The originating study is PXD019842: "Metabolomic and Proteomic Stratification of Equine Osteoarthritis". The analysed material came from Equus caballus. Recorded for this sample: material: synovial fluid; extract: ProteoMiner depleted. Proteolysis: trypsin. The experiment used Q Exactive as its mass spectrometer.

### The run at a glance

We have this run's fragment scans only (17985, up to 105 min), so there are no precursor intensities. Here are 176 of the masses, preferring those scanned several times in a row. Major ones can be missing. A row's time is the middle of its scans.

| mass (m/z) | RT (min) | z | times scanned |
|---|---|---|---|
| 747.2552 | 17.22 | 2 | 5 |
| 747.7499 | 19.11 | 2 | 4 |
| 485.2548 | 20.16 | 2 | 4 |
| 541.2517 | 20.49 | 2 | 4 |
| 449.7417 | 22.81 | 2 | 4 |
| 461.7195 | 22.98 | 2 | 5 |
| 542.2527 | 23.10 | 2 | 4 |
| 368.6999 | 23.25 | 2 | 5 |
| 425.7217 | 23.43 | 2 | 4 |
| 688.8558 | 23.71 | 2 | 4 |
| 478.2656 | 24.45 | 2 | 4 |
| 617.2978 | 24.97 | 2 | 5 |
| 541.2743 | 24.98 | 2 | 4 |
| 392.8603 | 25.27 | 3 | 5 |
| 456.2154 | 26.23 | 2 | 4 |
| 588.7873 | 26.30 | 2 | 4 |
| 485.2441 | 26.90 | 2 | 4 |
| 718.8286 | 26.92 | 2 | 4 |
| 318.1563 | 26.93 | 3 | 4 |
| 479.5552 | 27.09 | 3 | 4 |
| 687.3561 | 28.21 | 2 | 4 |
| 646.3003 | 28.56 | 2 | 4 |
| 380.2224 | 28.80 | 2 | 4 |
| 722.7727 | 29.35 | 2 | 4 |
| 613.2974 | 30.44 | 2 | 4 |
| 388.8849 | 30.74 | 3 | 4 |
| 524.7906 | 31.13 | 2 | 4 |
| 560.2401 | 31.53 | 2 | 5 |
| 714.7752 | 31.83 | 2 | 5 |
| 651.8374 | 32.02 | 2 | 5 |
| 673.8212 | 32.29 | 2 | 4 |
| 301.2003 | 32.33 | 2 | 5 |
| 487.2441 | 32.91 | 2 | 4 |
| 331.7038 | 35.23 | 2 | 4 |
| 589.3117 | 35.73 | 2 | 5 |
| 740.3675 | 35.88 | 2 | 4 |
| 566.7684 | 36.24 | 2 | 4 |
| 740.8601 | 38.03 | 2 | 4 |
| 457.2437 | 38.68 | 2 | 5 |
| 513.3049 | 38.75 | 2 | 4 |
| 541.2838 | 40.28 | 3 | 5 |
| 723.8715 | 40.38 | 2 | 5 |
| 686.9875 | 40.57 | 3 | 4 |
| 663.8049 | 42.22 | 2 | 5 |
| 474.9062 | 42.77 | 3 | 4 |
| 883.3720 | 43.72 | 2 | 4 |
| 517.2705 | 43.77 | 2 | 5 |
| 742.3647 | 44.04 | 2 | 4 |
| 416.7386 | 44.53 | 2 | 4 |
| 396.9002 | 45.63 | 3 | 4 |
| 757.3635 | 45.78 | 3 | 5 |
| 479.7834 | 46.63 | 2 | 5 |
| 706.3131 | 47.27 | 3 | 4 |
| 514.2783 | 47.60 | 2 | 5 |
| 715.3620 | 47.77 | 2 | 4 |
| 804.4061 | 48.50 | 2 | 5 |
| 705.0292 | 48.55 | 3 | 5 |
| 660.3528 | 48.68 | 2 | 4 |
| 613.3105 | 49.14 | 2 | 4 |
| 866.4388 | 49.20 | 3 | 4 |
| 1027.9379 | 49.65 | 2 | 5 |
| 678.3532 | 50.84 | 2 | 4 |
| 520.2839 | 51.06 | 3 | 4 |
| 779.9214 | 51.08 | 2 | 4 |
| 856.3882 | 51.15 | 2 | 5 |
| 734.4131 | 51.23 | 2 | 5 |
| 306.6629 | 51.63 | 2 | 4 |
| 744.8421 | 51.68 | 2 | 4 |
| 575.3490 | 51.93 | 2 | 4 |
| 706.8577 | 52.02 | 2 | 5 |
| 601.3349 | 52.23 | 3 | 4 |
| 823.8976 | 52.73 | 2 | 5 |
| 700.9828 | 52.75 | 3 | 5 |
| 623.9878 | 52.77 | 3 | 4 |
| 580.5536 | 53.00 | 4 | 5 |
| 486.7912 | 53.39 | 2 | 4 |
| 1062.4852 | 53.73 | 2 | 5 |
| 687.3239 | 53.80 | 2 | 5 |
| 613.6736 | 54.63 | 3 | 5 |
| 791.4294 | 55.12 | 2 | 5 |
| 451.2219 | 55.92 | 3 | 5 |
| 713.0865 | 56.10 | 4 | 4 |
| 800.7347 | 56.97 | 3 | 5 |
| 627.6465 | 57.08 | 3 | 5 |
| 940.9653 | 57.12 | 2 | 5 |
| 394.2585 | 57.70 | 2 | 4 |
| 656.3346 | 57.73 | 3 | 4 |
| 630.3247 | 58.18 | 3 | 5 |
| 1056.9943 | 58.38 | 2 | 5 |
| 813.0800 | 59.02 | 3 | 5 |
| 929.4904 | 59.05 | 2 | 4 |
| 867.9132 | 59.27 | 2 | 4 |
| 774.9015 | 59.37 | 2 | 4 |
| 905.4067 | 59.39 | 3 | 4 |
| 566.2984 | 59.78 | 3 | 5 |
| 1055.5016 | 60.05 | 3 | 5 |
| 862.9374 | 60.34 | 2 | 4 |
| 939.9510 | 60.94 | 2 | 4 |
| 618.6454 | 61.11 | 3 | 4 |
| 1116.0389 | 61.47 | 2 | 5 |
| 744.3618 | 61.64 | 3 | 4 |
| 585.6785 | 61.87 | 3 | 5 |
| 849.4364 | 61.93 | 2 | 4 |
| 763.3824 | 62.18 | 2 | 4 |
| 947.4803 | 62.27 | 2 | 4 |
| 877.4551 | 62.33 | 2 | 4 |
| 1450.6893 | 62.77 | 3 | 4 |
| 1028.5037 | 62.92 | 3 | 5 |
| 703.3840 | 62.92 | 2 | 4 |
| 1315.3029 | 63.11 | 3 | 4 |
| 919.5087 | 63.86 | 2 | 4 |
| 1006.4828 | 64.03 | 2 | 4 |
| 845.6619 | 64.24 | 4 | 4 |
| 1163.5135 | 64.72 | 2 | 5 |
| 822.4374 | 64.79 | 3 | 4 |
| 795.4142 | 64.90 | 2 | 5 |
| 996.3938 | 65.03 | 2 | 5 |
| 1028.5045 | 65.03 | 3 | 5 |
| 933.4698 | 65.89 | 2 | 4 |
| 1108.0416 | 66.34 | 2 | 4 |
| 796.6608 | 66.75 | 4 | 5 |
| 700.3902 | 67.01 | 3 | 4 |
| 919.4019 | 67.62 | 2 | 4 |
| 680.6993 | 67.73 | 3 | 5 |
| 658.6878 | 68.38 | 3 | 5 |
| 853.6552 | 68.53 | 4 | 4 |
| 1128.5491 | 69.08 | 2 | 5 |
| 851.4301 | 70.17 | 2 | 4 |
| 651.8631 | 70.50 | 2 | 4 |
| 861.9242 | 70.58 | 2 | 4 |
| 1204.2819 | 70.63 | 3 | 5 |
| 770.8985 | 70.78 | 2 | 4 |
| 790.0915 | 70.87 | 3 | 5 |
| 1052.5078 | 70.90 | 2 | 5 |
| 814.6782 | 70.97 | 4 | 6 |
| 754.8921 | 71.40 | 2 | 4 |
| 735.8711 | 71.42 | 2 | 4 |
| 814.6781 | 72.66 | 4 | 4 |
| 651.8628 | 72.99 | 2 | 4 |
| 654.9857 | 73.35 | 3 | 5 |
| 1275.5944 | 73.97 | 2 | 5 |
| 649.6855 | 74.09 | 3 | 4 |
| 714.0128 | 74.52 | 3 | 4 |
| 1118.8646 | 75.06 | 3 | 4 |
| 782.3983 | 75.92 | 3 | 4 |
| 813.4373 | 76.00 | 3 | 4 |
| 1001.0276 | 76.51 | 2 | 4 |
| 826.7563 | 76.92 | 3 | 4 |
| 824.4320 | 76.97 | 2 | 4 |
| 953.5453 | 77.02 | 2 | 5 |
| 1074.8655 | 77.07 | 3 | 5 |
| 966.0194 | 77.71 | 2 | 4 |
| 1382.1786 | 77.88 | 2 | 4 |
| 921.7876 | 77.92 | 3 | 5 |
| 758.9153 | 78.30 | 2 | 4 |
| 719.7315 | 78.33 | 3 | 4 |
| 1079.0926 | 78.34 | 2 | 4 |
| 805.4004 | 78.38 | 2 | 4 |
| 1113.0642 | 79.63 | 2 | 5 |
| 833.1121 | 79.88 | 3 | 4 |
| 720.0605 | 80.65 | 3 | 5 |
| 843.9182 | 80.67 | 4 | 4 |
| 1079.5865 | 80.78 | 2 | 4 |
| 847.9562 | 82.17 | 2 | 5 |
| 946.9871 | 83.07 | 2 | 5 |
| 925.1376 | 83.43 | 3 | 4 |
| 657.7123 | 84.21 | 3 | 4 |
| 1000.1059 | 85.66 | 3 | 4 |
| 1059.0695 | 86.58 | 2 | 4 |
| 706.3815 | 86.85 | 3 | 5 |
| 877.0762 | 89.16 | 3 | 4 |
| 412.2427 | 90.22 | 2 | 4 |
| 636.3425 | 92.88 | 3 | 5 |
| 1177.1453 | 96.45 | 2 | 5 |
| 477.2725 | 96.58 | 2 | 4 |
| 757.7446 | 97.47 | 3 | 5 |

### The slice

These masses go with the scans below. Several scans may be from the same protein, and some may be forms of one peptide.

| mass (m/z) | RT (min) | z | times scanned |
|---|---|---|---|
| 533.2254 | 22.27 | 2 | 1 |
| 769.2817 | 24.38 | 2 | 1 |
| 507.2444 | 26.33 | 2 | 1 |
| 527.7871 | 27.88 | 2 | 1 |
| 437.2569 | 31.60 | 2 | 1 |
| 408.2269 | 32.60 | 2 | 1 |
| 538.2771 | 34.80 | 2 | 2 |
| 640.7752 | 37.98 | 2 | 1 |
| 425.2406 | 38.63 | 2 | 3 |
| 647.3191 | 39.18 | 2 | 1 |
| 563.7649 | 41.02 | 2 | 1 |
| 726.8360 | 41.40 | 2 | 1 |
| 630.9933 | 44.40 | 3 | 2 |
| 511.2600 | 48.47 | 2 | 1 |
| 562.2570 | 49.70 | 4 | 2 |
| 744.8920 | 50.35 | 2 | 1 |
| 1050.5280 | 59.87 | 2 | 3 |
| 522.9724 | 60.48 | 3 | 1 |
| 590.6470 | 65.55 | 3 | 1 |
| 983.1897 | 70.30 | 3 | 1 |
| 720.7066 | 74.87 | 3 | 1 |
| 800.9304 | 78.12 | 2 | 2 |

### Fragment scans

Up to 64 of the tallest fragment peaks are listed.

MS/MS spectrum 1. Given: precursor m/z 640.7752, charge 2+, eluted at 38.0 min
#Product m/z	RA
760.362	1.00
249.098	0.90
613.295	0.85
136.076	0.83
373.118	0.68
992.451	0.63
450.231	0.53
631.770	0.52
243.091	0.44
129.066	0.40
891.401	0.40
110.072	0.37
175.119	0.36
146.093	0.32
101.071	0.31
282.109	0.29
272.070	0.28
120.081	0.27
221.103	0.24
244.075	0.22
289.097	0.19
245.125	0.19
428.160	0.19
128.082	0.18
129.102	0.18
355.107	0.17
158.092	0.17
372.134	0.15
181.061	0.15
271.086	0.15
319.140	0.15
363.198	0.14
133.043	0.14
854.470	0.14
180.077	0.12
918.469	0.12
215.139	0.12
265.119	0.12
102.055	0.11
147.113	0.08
Candidate sequences:
1. QC(cam)TMFYSTSR, probability 99%
From: Complement C5 (C5, A0A9L0RMF3)
Matched peaks:
m/z 101.071: a1
m/z 120.081: imm F
m/z 133.043: imm C(cam)
m/z 136.076: imm Y
m/z 158.092: y1-NH3
m/z 175.119: y1
m/z 245.125: y2-NH3
m/z 271.086: b2-H2O
m/z 272.070: b2-NH3
m/z 289.097: b2
m/z 363.198: y3
m/z 372.134: b3-H2O
m/z 373.118: b3-NH3
m/z 450.231: y4
m/z 613.295: y5
m/z 631.770: prec-H2O^2+
m/z 760.362: y6
m/z 891.401: y7
m/z 992.451: y8

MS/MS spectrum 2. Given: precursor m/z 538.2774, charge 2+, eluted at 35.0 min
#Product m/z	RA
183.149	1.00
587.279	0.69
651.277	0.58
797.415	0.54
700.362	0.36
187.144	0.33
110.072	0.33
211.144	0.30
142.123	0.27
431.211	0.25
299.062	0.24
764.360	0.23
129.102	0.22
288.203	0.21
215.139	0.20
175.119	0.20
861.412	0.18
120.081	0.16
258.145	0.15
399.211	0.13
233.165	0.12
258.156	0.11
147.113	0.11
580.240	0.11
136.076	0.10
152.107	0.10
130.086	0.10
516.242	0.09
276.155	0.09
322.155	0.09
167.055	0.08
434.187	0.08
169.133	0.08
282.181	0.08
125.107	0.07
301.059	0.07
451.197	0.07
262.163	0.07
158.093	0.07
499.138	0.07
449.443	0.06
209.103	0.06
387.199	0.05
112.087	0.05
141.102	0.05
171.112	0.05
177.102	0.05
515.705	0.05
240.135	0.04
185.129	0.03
Candidate sequences:
1. LTPLAEEM(ox)R, probability 99%
From: Apolipoprotein A-I (APOA1, A0A9L0RR06)
Matched peaks:
m/z 112.087: imm R-NH3
m/z 158.093: y1-NH3
m/z 175.119: y1
m/z 187.144: a2
m/z 215.139: b2
m/z 258.156: y2-CH4SO
m/z 282.181: int. PLA
m/z 322.155: y2
m/z 387.199: y3-CH4SO
m/z 399.211: y7-CH4SO^2+
m/z 431.211: y7^2+
m/z 451.197: y3
m/z 516.242: y4-CH4SO
m/z 580.240: y4
m/z 587.279: y5-CH4SO
m/z 651.277: y5
m/z 700.362: y6-CH4SO
m/z 764.360: y6
m/z 797.415: y7-CH4SO
m/z 861.412: y7

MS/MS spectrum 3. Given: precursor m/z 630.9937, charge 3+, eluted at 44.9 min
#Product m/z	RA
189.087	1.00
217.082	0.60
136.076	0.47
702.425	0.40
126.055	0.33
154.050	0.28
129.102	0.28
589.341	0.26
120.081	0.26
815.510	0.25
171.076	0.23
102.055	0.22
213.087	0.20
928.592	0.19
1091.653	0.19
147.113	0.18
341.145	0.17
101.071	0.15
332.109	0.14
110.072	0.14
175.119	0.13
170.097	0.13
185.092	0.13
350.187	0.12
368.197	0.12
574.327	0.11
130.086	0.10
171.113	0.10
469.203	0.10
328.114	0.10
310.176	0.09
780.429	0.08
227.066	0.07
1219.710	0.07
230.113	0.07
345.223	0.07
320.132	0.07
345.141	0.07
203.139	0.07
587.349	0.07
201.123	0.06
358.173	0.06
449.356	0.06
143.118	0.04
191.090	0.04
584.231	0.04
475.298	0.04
Candidate sequences:
1. SEDPDQQYLILNTARK, probability 99%
From: Vacuolar protein sorting-associated protein 35 (VPS35, F6RC09)
Matched peaks:
m/z 101.071: imm Q
m/z 102.055: imm E
m/z 129.102: y1-H2O
m/z 130.086: y1-NH3
m/z 136.076: imm Y
m/z 147.113: y1
m/z 185.092: int. DP-CO
m/z 189.087: a2
m/z 213.087: int. DP
m/z 217.082: b2
m/z 328.114: int. DPD
m/z 332.109: b3
m/z 341.145: int. PDQ
m/z 469.203: int. PDQQ
m/z 475.298: y4
m/z 589.341: y5
m/z 702.425: y6
m/z 780.429: y13^2+
m/z 815.510: y7
m/z 928.592: y8
m/z 1091.653: y9
m/z 1219.710: y10

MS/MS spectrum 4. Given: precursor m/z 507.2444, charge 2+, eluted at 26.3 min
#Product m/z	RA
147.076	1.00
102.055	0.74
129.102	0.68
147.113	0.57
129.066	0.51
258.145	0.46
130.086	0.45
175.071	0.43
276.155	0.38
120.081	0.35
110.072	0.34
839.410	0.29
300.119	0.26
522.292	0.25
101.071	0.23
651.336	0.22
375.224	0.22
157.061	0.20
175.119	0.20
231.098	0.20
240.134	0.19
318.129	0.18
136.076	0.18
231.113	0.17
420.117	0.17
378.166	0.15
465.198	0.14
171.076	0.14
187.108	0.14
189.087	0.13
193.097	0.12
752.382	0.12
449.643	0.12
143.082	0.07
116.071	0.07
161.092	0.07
Candidate sequences:
1. SSSTEFVEK, probability 99%
From: Sorting nexin-2 (SNX2, A0A9L0TKA0)
Matched peaks:
m/z 102.055: imm E
m/z 120.081: imm F
m/z 129.102: y1-H2O
m/z 130.086: y1-NH3
m/z 147.076: a2
m/z 147.113: y1
m/z 157.061: b2-H2O
m/z 161.092: int. ST-CO
m/z 171.076: int. ST-H2O
m/z 175.071: b2
m/z 189.087: int. ST
m/z 231.098: int. TE
m/z 258.145: y2-H2O
m/z 276.155: y2
m/z 300.119: int. STE-H2O
m/z 318.129: int. STE
m/z 375.224: y3
m/z 378.166: int. TEF
m/z 465.198: int. STEF
m/z 522.292: y4
m/z 651.336: y5
m/z 752.382: y6
m/z 839.410: y7

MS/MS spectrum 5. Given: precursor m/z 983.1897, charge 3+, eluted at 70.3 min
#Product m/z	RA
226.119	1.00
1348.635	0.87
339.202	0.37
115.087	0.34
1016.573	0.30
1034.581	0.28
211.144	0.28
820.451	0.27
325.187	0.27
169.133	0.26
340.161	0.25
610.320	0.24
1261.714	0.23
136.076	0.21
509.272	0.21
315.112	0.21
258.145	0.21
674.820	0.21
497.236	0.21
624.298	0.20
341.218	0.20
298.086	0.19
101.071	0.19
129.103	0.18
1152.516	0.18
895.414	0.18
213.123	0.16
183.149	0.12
Candidate sequences:
1. LPIPDGQVITINPQLPVQEAAEDYAQK, probability 90%
From: 6-phosphogluconolactonase (PGLS, F6RL46)
Matched peaks:
m/z 101.071: imm Q
m/z 129.103: y1-H2O
m/z 136.076: imm Y
m/z 183.149: a2
m/z 211.144: b2
m/z 226.119: int. PQ
m/z 258.145: y2-NH3
m/z 325.187: int. INP
m/z 339.202: int. PQL
m/z 340.161: int. NPQ
m/z 341.218: int. QVI
m/z 497.236: int. PDGQV
m/z 509.272: y4
m/z 610.320: int. PDGQVI
m/z 624.298: y5
m/z 674.820: y12^2+
m/z 820.451: b8
m/z 895.414: y8
m/z 1016.573: b10-H2O
m/z 1034.581: b10
m/z 1152.516: y10
m/z 1261.714: b12
m/z 1348.635: y12

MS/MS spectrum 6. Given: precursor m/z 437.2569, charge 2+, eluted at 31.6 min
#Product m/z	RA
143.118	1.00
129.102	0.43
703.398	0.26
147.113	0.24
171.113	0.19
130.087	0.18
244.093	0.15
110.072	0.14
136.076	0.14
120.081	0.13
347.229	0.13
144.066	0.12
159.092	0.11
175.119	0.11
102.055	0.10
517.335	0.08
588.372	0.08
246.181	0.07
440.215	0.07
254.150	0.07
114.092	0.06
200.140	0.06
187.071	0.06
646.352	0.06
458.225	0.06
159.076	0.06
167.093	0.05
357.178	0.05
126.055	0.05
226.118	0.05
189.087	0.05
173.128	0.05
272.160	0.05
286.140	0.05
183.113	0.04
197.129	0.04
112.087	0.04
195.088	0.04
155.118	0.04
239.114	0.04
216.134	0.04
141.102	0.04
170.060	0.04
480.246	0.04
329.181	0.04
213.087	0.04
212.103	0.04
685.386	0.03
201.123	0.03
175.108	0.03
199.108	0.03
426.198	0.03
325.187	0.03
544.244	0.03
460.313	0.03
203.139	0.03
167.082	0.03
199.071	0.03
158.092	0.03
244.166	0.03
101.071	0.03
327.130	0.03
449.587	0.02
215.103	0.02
Candidate sequences:
1. AVDAGLTVK, probability 99%
From: Cytoplasmic aconitate hydratase (ACO1, A0A9L0STE1)
Matched peaks:
m/z 129.102: y1-H2O
m/z 130.087: y1-NH3
m/z 143.118: a2
m/z 147.113: y1
m/z 159.076: int. DA-CO
m/z 171.113: b2
m/z 173.128: int. TV-CO
m/z 183.113: int. TV-H2O
m/z 187.071: int. DA
m/z 201.123: int. TV
m/z 215.103: int. VD
m/z 244.093: int. DAG
m/z 246.181: y2
m/z 254.150: int. GLT-H2O
m/z 272.160: int. GLT
m/z 286.140: b3
m/z 329.181: a4
m/z 347.229: y3
m/z 357.178: b4
m/z 460.313: y4
m/z 517.335: y5
m/z 588.372: y6
m/z 685.386: y7-H2O
m/z 703.398: y7

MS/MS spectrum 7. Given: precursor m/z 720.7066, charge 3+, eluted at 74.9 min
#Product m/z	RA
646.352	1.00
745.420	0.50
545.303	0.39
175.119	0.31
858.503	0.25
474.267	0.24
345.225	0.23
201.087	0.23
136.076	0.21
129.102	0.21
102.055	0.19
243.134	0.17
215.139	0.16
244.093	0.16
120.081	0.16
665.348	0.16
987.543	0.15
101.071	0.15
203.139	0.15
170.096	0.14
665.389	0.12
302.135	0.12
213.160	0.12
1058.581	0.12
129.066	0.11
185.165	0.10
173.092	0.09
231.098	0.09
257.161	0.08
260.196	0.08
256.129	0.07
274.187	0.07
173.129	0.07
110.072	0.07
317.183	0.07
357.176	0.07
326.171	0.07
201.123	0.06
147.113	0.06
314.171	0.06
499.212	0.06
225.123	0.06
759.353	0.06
Candidate sequences:
1. GADSSVLELTEAELVTAEAVR, probability 99%
From: 10-formyltetrahydrofolate dehydrogenase (ALDH1L1, H9H007)
Matched peaks:
m/z 101.071: a2
m/z 102.055: imm E
m/z 129.066: b2
m/z 173.092: int. TA
m/z 173.129: int. VT-CO
m/z 175.119: y1
m/z 185.165: int. VL-CO
m/z 201.087: int. EA
m/z 201.123: int. VT
m/z 213.160: int. VL
m/z 215.139: int. LT
m/z 225.123: int. LE-H2O
m/z 231.098: int. TE
m/z 243.134: int. LE
m/z 244.093: b3
m/z 257.161: y2-NH3
m/z 274.187: y2
m/z 302.135: int. TEA
m/z 314.171: int. AEL
m/z 345.225: y3
m/z 474.267: y4
m/z 499.212: b6-H2O
m/z 545.303: y5
m/z 646.352: y6
m/z 745.420: y7
m/z 759.353: b8
m/z 858.503: y8
m/z 987.543: y9
m/z 1058.581: y10

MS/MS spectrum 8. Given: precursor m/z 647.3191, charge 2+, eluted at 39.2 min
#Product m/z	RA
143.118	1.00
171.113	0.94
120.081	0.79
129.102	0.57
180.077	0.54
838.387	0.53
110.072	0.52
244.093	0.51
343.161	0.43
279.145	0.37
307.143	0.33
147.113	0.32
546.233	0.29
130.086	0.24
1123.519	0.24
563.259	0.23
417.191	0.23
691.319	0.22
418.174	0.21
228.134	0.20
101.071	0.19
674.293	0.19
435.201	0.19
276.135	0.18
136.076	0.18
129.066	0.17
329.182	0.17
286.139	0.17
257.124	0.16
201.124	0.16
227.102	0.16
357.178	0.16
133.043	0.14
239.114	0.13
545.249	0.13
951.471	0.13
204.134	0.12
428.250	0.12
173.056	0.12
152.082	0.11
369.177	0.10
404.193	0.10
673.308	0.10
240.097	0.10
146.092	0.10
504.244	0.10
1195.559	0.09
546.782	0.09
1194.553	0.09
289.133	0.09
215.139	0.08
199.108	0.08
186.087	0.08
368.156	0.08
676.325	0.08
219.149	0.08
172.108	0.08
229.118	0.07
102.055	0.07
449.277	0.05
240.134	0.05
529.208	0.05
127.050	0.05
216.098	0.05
Candidate sequences:
1. VAGDIFQQQC(cam)K, probability 99%
From: Glucose-6-phosphate 1-dehydrogenase (G6PD, F7DMG5)
Matched peaks:
m/z 101.071: imm Q
m/z 120.081: imm F
m/z 129.066: int. AG
m/z 129.102: y1-H2O
m/z 130.086: y1-NH3
m/z 133.043: imm C(cam)
m/z 143.118: a2
m/z 147.113: y1
m/z 171.113: b2
m/z 173.056: int. GD
m/z 201.124: int. DI-CO
m/z 228.134: b3
m/z 229.118: int. DI
m/z 244.093: int. AGD
m/z 257.124: int. QQ
m/z 276.135: int. FQ
m/z 286.139: int. GDI
m/z 289.133: y2-H2O
m/z 307.143: y2
m/z 343.161: b4
m/z 357.178: int. AGDI
m/z 404.193: int. FQQ
m/z 417.191: y3-H2O
m/z 418.174: y3-NH3
m/z 435.201: y3
m/z 504.244: int. DIFQ
m/z 545.249: y4-H2O
m/z 546.233: y4-NH3
m/z 563.259: y4
m/z 674.293: y5-NH3
m/z 691.319: y5
m/z 838.387: y6
m/z 951.471: y7
m/z 1123.519: y9
m/z 1194.553: y10
m/z 1195.559: y10 13C

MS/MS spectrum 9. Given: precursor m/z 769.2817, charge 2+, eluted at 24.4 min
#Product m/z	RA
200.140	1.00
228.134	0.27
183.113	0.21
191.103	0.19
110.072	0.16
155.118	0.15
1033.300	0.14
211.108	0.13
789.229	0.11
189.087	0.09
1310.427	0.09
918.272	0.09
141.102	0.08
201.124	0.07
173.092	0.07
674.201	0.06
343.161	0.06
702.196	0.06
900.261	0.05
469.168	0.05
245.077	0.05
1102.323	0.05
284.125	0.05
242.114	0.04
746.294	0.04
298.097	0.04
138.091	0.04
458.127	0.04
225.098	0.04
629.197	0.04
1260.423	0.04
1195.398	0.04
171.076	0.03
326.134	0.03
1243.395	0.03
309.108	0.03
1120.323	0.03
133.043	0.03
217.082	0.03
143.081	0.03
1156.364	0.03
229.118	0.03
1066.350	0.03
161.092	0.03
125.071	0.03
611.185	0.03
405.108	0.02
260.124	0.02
Candidate sequences:
1. NLDEC(cam)C(cam)HSEDSTA, probability 99%
From: Vitamin D-binding protein (GC, F6T0P6)
Matched peaks:
m/z 110.072: imm H
m/z 133.043: imm C(cam)
m/z 161.092: int. ST-CO
m/z 171.076: int. ST-H2O
m/z 173.092: y2-H2O
m/z 189.087: int. ST
m/z 191.103: y2
m/z 200.140: a2
m/z 201.124: int. LD-CO
m/z 211.108: b2-NH3
m/z 217.082: int. SE
m/z 225.098: int. HS
m/z 228.134: b2
m/z 229.118: int. LD
m/z 245.077: int. DE
m/z 260.124: y3-H2O
m/z 298.097: int. C(cam)H
m/z 326.134: b3-NH3
m/z 343.161: b3
m/z 405.108: int. DEC(cam)
m/z 458.127: int. C(cam)C(cam)H
m/z 469.168: int. HSED
m/z 746.294: y7
m/z 1066.350: y9
m/z 1195.398: y10
m/z 1243.395: b10-NH3
m/z 1260.423: b10
m/z 1310.427: y11

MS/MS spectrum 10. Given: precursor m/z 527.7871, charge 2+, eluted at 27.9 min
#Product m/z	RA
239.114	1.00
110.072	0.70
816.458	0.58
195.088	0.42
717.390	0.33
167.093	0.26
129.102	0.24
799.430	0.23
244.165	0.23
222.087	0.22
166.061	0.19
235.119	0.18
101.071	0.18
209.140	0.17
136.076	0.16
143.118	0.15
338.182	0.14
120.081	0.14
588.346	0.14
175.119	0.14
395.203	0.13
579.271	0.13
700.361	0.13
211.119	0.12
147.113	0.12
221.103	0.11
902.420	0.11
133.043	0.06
Candidate sequences:
1. THVESLRVN, probability 85%
2. other, probability 15%
From: Apolipoprotein A-I (APOA1, A0A9L0RR06)
Matched peaks:
m/z 110.072: imm H
m/z 211.119: a2
m/z 221.103: b2-H2O
m/z 239.114: b2
m/z 338.182: b3
m/z 588.346: y5
m/z 700.361: y6-NH3
m/z 717.390: y6
m/z 799.430: y7-NH3
m/z 816.458: y7

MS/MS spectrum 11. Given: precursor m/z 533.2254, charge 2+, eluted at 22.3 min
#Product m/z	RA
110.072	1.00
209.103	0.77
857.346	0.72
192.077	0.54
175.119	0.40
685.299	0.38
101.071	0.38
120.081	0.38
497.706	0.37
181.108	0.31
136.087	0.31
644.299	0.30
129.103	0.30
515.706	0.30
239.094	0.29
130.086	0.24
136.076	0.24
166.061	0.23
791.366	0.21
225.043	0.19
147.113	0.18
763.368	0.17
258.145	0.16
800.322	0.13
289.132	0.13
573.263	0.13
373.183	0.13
Candidate sequences:
1. AHGDSEYMR, probability 99%
From: Complement C5 (C5, A0A9L0RMF3)
Matched peaks:
m/z 110.072: imm H
m/z 136.076: imm Y
m/z 175.119: y1
m/z 181.108: a2
m/z 209.103: b2
m/z 289.132: y2-NH3
m/z 497.706: y8^2+
m/z 685.299: y5
m/z 800.322: y6
m/z 857.346: y7
Apparently also in the isolation window: RTDEAAFQK [z=2] - y1 147.113, b3 373.183, b5 573.263, b6 644.299, b7 791.366

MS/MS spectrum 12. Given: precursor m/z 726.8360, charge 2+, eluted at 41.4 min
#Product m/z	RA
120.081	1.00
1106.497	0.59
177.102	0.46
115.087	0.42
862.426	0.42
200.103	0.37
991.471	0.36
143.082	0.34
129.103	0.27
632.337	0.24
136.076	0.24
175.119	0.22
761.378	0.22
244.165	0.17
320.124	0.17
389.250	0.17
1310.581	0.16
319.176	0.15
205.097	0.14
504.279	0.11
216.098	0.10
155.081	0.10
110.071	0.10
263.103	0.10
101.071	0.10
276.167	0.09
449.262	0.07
Candidate sequences:
1. AAGFDETEQDLTR, probability 99%
From: Antiviral innate immune response receptor RIG-I (RIGI, A0A9L0TQS8)
Matched peaks:
m/z 101.071: imm Q
m/z 115.087: a2
m/z 120.081: imm F
m/z 143.082: b2
m/z 175.119: y1
m/z 177.102: int. GF-CO
m/z 200.103: b3
m/z 205.097: int. GF
m/z 263.103: int. FD
m/z 276.167: y2
m/z 320.124: int. GFD
m/z 389.250: y3
m/z 504.279: y4
m/z 632.337: y5
m/z 761.378: y6
m/z 862.426: y7
m/z 991.471: y8
m/z 1106.497: y9
m/z 1310.581: y11

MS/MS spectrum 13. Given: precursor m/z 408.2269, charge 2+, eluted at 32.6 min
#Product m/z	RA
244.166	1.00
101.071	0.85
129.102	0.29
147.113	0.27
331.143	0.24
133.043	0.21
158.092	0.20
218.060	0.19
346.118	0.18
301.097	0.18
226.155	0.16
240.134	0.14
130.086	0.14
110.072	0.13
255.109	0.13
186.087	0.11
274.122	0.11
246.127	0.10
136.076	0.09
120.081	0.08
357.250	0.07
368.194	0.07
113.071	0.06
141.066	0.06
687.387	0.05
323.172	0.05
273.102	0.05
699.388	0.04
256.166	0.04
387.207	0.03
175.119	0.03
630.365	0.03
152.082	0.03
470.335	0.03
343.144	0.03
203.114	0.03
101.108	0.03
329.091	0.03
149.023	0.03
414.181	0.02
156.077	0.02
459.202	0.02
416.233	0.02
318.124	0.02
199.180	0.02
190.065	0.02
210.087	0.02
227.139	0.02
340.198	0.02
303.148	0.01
Candidate sequences:
1. GQMAALPK, probability 95%
From: Ubiquitin-conjugating enzyme E2Q-like protein 1 (UBE2QL1, A0A9L0SM98)
Matched peaks:
m/z 101.071: imm Q
m/z 101.108: imm K
m/z 129.102: y1-H2O
m/z 130.086: y1-NH3
m/z 147.113: y1
m/z 158.092: a2
m/z 186.087: b2
m/z 226.155: y2-H2O
m/z 227.139: y2-NH3
m/z 244.166: y2
m/z 256.166: int. AAL
m/z 274.122: int. MAA
m/z 331.143: int. QMA
m/z 357.250: y3
m/z 387.207: int. MAAL
m/z 459.202: b5
m/z 630.365: y6

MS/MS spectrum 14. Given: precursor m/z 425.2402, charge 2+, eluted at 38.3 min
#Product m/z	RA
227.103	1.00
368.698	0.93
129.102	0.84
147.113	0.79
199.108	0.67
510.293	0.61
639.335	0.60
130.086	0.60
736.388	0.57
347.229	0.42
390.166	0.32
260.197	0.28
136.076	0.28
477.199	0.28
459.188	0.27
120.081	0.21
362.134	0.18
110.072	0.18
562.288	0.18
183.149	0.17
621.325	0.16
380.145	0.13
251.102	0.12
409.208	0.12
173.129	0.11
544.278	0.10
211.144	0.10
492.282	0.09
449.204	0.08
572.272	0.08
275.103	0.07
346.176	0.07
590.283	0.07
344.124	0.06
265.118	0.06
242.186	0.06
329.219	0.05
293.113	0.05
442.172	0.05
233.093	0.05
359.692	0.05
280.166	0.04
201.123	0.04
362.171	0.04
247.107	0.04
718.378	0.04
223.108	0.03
Candidate sequences:
1. LPEYSLK, probability 99%
From: Vitamin D-binding protein (GC, F6T0P6)
Matched peaks:
m/z 129.102: y1-H2O
m/z 130.086: y1-NH3
m/z 136.076: imm Y
m/z 147.113: y1
m/z 173.129: int. SL-CO
m/z 183.149: a2
m/z 199.108: int. PE-CO
m/z 201.123: int. SL
m/z 211.144: b2
m/z 223.108: int. YS-CO
m/z 227.103: int. PE
m/z 233.093: int. YS-H2O
m/z 242.186: y2-H2O
m/z 251.102: int. YS
m/z 260.197: y2
m/z 265.118: int. EY-CO
m/z 275.103: int. EY-H2O
m/z 293.113: int. EY
m/z 329.219: y3-H2O
m/z 347.229: y3
m/z 359.692: y6-H2O^2+
m/z 362.134: int. EYS-H2O
m/z 368.698: y6^2+
m/z 380.145: int. EYS
m/z 390.166: int. PEY
m/z 477.199: int. PEYS
m/z 492.282: y4-H2O
m/z 510.293: y4
m/z 562.288: a5
m/z 572.272: b5-H2O
m/z 590.283: b5
m/z 621.325: y5-H2O
m/z 639.335: y5
m/z 718.378: y6-H2O
m/z 736.388: y6

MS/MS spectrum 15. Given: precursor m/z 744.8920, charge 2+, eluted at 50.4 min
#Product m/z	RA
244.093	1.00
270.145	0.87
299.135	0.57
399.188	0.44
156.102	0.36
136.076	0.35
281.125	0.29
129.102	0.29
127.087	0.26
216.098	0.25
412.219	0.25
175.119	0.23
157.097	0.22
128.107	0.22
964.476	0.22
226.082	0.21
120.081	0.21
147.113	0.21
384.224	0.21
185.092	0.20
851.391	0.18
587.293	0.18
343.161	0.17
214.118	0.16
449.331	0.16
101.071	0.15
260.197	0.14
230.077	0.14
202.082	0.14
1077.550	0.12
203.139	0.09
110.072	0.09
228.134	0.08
Candidate sequences:
1. PSNLLINTTC(cam)DLK, probability 50%
2. PSNLLLNTTC(cam)DLK, probability 50%
These differ only by I and L, which have the same mass.
From: Mitogen-activated protein kinase (MAPK3, F7C0M6)
Matched peaks (first sequence):
m/z 129.102: y1-H2O
m/z 147.113: y1
m/z 157.097: a2
m/z 185.092: b2
m/z 260.197: y2
m/z 281.125: b3-H2O
m/z 299.135: b3
m/z 384.224: a4
m/z 412.219: b4
m/z 851.391: y7
m/z 964.476: y8

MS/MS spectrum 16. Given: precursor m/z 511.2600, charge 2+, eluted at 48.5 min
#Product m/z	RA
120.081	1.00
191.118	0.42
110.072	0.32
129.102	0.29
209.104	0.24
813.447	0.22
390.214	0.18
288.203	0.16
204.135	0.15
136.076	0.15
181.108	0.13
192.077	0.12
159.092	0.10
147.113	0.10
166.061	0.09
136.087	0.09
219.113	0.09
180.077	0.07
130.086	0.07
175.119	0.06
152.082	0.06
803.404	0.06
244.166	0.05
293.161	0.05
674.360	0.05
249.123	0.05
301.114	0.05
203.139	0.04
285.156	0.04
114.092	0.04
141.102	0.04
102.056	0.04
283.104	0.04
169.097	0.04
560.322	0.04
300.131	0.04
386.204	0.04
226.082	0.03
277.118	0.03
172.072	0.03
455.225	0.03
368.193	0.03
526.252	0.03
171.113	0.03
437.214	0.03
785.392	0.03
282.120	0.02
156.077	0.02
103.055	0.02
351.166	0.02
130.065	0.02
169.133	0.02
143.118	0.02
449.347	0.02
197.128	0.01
Candidate sequences:
1. AFENGLWGK, probability 99%
From: 10-formyltetrahydrofolate dehydrogenase (ALDH1L1, H9H007)
Matched peaks:
m/z 102.056: imm E
m/z 120.081: imm F
m/z 129.102: y1-H2O
m/z 130.086: y1-NH3
m/z 143.118: int. GL-CO
m/z 147.113: y1
m/z 159.092: imm W
m/z 171.113: int. GL
m/z 172.072: int. NG
m/z 191.118: a2
m/z 204.135: y2
m/z 219.113: b2
m/z 249.123: int. FE-CO
m/z 277.118: int. FE
m/z 283.104: int. ENG-H2O
m/z 285.156: int. NGL
m/z 301.114: int. ENG
m/z 390.214: y3
m/z 560.322: y5
m/z 674.360: y6
m/z 785.392: y7-H2O
m/z 803.404: y7

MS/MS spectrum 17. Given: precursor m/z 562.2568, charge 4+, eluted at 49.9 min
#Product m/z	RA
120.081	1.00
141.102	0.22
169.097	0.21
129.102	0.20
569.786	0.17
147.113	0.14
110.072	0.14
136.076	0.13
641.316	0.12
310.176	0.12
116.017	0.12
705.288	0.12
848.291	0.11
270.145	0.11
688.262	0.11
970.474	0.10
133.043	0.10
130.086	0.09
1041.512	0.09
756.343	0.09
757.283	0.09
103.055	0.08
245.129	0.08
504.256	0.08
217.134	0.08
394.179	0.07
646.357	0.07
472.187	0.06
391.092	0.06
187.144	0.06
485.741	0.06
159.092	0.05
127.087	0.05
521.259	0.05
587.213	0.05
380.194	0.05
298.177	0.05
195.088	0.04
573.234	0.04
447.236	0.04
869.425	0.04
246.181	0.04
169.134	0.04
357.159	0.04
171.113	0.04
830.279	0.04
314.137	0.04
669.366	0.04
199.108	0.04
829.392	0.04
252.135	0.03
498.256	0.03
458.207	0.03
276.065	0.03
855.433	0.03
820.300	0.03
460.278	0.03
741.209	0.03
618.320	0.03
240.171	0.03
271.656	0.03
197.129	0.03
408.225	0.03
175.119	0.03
Candidate sequences:
1. TPVC(cam)DDC(cam)IFPATIDHGHYK, probability 99%
From: Complement component 4 binding protein alpha (C4BPA, A0A3Q2HVB6)
Matched peaks:
m/z 110.072: imm H
m/z 120.081: imm F
m/z 129.102: y1-H2O
m/z 130.086: y1-NH3
m/z 133.043: imm C(cam)
m/z 136.076: imm Y
m/z 141.102: int. PA-CO
m/z 147.113: y1
m/z 169.097: int. PA
m/z 169.134: int. PV-CO
m/z 171.113: a2
m/z 195.088: int. HG
m/z 197.129: int. PV
m/z 199.108: b2
m/z 217.134: int. FP-CO
m/z 245.129: int. FP
m/z 252.135: int. PAT-H2O
m/z 270.145: int. PAT
m/z 276.065: int. C(cam)D
m/z 298.177: b3
m/z 310.176: y2
m/z 357.159: int. PVC(cam)
m/z 380.194: y10^3+
m/z 391.092: int. C(cam)DD
m/z 447.236: y3
m/z 458.207: b4
m/z 472.187: int. PVC(cam)D
m/z 485.741: y8^2+
m/z 498.256: int. PATID
m/z 504.256: y4
m/z 521.259: y9^2+
m/z 569.786: y10^2+
m/z 573.234: b5
m/z 587.213: int. PVC(cam)DD
m/z 641.316: y5
m/z 688.262: b6
m/z 756.343: y6
m/z 820.300: a7
m/z 830.279: b7-H2O
m/z 848.291: b7
m/z 869.425: y7
m/z 970.474: y8
m/z 1041.512: y9

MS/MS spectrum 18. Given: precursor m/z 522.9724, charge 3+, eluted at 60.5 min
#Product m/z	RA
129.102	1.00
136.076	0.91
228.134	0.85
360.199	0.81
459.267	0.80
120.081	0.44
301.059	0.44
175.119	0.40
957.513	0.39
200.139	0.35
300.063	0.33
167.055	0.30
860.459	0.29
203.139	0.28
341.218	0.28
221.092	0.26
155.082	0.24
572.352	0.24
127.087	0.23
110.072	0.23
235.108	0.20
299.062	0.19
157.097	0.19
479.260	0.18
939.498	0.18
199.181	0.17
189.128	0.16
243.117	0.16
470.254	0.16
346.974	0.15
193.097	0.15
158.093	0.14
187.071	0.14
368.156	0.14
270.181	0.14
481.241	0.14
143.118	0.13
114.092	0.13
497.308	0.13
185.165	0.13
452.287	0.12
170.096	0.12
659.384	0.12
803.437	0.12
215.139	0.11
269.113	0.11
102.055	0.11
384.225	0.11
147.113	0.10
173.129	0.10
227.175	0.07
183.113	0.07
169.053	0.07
Candidate sequences:
1. GVINILPGSGSLVGQR, probability 99%
From: 10-formyltetrahydrofolate dehydrogenase (ALDH1L1, H9H007)
Matched peaks:
m/z 129.102: a2
m/z 157.097: b2
m/z 158.093: y1-NH3
m/z 175.119: y1
m/z 270.181: b3
m/z 341.218: int. INI
m/z 360.199: y3
m/z 384.225: b4
m/z 459.267: y4
m/z 470.254: y10-H2O^2+
m/z 479.260: y10^2+
m/z 497.308: b5
m/z 572.352: y5
m/z 659.384: y6
m/z 803.437: y8
m/z 860.459: y9
m/z 939.498: y10-H2O
m/z 957.513: y10

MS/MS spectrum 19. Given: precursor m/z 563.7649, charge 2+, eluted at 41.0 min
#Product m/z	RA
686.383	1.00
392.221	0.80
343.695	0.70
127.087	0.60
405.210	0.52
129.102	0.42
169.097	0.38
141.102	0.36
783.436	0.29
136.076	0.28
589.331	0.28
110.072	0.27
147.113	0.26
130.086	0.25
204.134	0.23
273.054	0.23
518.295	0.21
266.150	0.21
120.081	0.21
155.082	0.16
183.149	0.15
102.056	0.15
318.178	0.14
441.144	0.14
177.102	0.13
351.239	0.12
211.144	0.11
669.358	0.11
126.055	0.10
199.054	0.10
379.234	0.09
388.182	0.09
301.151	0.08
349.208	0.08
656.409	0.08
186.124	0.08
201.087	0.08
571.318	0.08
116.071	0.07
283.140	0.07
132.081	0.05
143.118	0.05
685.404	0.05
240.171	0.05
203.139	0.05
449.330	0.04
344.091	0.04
Candidate sequences:
1. C(pyrocam)EAPPAISNGK, probability 75%
2. other, probability 25%
From: a variant or close relative of Complement component 4 binding protein alpha (C4BPA, A0A3Q2HVB6), if the peptide is right
Matched peaks:
m/z 102.056: imm E
m/z 129.102: y1-H2O
m/z 130.086: y1-NH3
m/z 141.102: int. AP-CO
m/z 147.113: y1
m/z 169.097: int. AP
m/z 186.124: y2-H2O
m/z 201.087: int. EA
m/z 204.134: y2
m/z 266.150: int. APP
m/z 273.054: b2
m/z 301.151: y3-NH3
m/z 318.178: y3
m/z 343.695: y7^2+
m/z 344.091: b3
m/z 379.234: int. PPAI
m/z 388.182: y4-NH3
m/z 392.221: y8^2+
m/z 405.210: y4
m/z 441.144: b4
m/z 518.295: y5
m/z 571.318: y6-H2O
m/z 589.331: y6
m/z 669.358: y7-NH3
m/z 686.383: y7
m/z 783.436: y8

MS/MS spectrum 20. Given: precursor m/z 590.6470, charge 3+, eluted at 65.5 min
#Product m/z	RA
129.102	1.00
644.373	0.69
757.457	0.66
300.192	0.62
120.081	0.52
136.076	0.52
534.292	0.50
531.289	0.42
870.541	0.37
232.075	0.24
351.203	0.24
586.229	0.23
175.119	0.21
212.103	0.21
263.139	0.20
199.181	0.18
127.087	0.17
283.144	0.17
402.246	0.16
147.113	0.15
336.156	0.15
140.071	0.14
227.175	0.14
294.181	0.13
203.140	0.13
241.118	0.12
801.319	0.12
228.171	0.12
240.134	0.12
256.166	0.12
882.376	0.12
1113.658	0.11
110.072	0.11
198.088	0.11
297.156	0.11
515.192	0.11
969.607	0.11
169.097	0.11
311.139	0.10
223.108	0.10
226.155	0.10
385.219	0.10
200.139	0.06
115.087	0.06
Candidate sequences:
1. AC(cam)ADPAAGSVILLENLR, probability 99%
From: Phosphoglycerate kinase 1 (PGK1, P00559)
Matched peaks:
m/z 175.119: y1
m/z 232.075: b2
m/z 240.134: int. PAA
m/z 297.156: int. PAAG
m/z 300.192: int. SVI
m/z 385.219: y3-NH3
m/z 402.246: y3
m/z 515.192: b5
m/z 531.289: y4
m/z 586.229: b6
m/z 644.373: y5
m/z 757.457: y6
m/z 801.319: b9
m/z 870.541: y7
m/z 882.376: b10-H2O
m/z 969.607: y8
m/z 1113.658: y10

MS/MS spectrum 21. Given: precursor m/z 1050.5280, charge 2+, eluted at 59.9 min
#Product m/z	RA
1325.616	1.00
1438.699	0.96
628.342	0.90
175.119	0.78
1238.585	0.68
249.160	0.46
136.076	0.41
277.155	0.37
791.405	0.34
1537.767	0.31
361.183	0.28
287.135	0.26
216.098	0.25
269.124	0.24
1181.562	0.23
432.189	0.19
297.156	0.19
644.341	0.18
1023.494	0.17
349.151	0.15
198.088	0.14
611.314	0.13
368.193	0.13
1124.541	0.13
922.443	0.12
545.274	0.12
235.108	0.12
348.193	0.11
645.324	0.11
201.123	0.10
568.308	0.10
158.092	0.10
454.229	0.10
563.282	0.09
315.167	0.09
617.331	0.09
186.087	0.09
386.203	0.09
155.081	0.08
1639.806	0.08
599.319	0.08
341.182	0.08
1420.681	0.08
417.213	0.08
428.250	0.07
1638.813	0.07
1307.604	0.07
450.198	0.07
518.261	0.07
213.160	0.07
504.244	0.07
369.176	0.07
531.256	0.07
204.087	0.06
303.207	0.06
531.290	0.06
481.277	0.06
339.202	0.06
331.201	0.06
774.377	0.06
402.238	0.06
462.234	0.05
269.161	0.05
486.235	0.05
Candidate sequences:
1. LYANTVLSGGTTMYPGIADR, probability 99%
From: Actin, cytoplasmic 1 (ACTB, P60708)
Matched peaks:
m/z 136.076: imm Y
m/z 155.081: int. PG
m/z 158.092: y1-NH3
m/z 175.119: y1
m/z 186.087: int. AN
m/z 198.088: int. NT-H2O
m/z 201.123: int. TV
m/z 213.160: int. VL
m/z 216.098: int. NT
m/z 235.108: int. YA
m/z 249.160: a2
m/z 269.124: int. ANT-H2O
m/z 277.155: b2
m/z 287.135: int. ANT
m/z 297.156: int. NTV-H2O
m/z 315.167: int. NTV
m/z 339.202: int. PGIA
m/z 348.193: b3
m/z 349.151: int. YAN
m/z 361.183: y3
m/z 386.203: int. ANTV
m/z 428.250: int. NTVL
m/z 450.198: int. YANT
m/z 454.229: int. PGIAD
m/z 462.234: b4
m/z 531.290: y5
m/z 545.274: b5-H2O
m/z 563.282: b5
m/z 611.314: y6-NH3
m/z 628.342: y6
m/z 644.341: b6-H2O
m/z 645.324: b6-NH3
m/z 774.377: y7-NH3
m/z 791.405: y7
m/z 922.443: y8
m/z 1023.494: y9
m/z 1124.541: y10
m/z 1181.562: y11
m/z 1238.585: y12
m/z 1307.604: y13-H2O
m/z 1325.616: y13
m/z 1420.681: y14-H2O
m/z 1438.699: y14
m/z 1537.767: y15
m/z 1638.813: y16
m/z 1639.806: y16 13C

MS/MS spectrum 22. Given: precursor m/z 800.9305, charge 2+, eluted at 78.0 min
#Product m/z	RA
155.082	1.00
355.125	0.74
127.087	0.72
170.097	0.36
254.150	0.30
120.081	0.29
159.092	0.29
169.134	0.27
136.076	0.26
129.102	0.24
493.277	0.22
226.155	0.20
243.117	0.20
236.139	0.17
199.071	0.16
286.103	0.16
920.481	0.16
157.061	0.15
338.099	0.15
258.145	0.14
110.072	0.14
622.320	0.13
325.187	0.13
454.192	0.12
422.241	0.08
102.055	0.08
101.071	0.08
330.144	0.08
Candidate sequences:
1. GPVAGWINALEAFQK, probability 99%
From: Cytosolic non-specific dipeptidase (CNDP2, F7B5P1)
Matched peaks:
m/z 101.071: imm Q
m/z 102.055: imm E
m/z 120.081: imm F
m/z 127.087: a2
m/z 129.102: y1-H2O
m/z 155.082: b2
m/z 159.092: imm W
m/z 226.155: a3
m/z 236.139: b3-H2O
m/z 254.150: b3
m/z 258.145: y2-NH3
m/z 325.187: b4
m/z 422.241: y3
m/z 493.277: y4
m/z 622.320: y5
m/z 920.481: y8

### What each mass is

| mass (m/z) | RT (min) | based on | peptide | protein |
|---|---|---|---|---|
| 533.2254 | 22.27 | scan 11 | AHGDSEYMR | Complement C5 (A0A9L0RMF3) |
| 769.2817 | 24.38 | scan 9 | NLDEC(cam)C(cam)HSEDSTA | Vitamin D-binding protein (F6T0P6) |
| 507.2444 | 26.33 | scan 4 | SSSTEFVEK | SNX2 |
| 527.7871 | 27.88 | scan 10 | THVESLRVN | APOA1 |
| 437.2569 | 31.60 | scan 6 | AVDAGLTVK | ACO1 |
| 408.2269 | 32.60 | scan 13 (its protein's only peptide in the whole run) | GQMAALPK | UBE2QL1 (rests on one peptide) |
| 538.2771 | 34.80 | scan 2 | LTPLAEEM(ox)R | APOA1 |
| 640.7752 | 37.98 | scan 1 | QC(cam)TMFYSTSR | Complement C5 (A0A9L0RMF3) |
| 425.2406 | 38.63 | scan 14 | LPEYSLK | Vitamin D-binding protein (F6T0P6) |
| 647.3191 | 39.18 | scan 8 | VAGDIFQQQC(cam)K | G6PD |
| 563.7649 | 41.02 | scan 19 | C(pyrocam)EAPPAISNGK (uncertain) | a variant or close relative of C4BPA, if the peptide is right |
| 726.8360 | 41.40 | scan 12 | AAGFDETEQDLTR | RIGI |
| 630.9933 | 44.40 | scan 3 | SEDPDQQYLILNTARK | VPS35 |
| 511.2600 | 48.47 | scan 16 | AFENGLWGK | ALDH1L1 |
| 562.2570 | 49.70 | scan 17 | TPVC(cam)DDC(cam)IFPATIDHGHYK | C4BPA |
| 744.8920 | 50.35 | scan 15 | PSNLLINTTC(cam)DLK (I or L uncertain) | MAPK3 |
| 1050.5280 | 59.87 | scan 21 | LYANTVLSGGTTMYPGIADR | ACTB |
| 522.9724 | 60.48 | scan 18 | GVINILPGSGSLVGQR | ALDH1L1 |
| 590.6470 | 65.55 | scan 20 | AC(cam)ADPAAGSVILLENLR | PGK1 |
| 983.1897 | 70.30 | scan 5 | LPIPDGQVITINPQLPVQEAAEDYAQK | PGLS |
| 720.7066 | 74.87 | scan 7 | GADSSVLELTEAELVTAEAVR | ALDH1L1 |
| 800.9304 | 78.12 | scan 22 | GPVAGWINALEAFQK | CNDP2 |

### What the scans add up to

- Scans 1 and 11: 2 peptides of Complement C5 (C5, A0A9L0RMF3). These scans cover residues 1393-1401 and 1504-1513 of its 1679 residues.
- Scans 2 and 10: 2 peptides of Apolipoprotein A-I (APOA1, A0A9L0RR06). These scans cover residues 149-157 and 162-170 of its 251 residues.
- Scans 7, 16 and 18: 3 peptides of 10-formyltetrahydrofolate dehydrogenase (ALDH1L1, H9H007). These scans cover residues 320-340, 483-491 and 633-648 of its 914 residues.
- Scans 9 and 14: 2 peptides of Vitamin D-binding protein (GC, F6T0P6). These scans cover residues 292-298 and 385-397 of its 488 residues.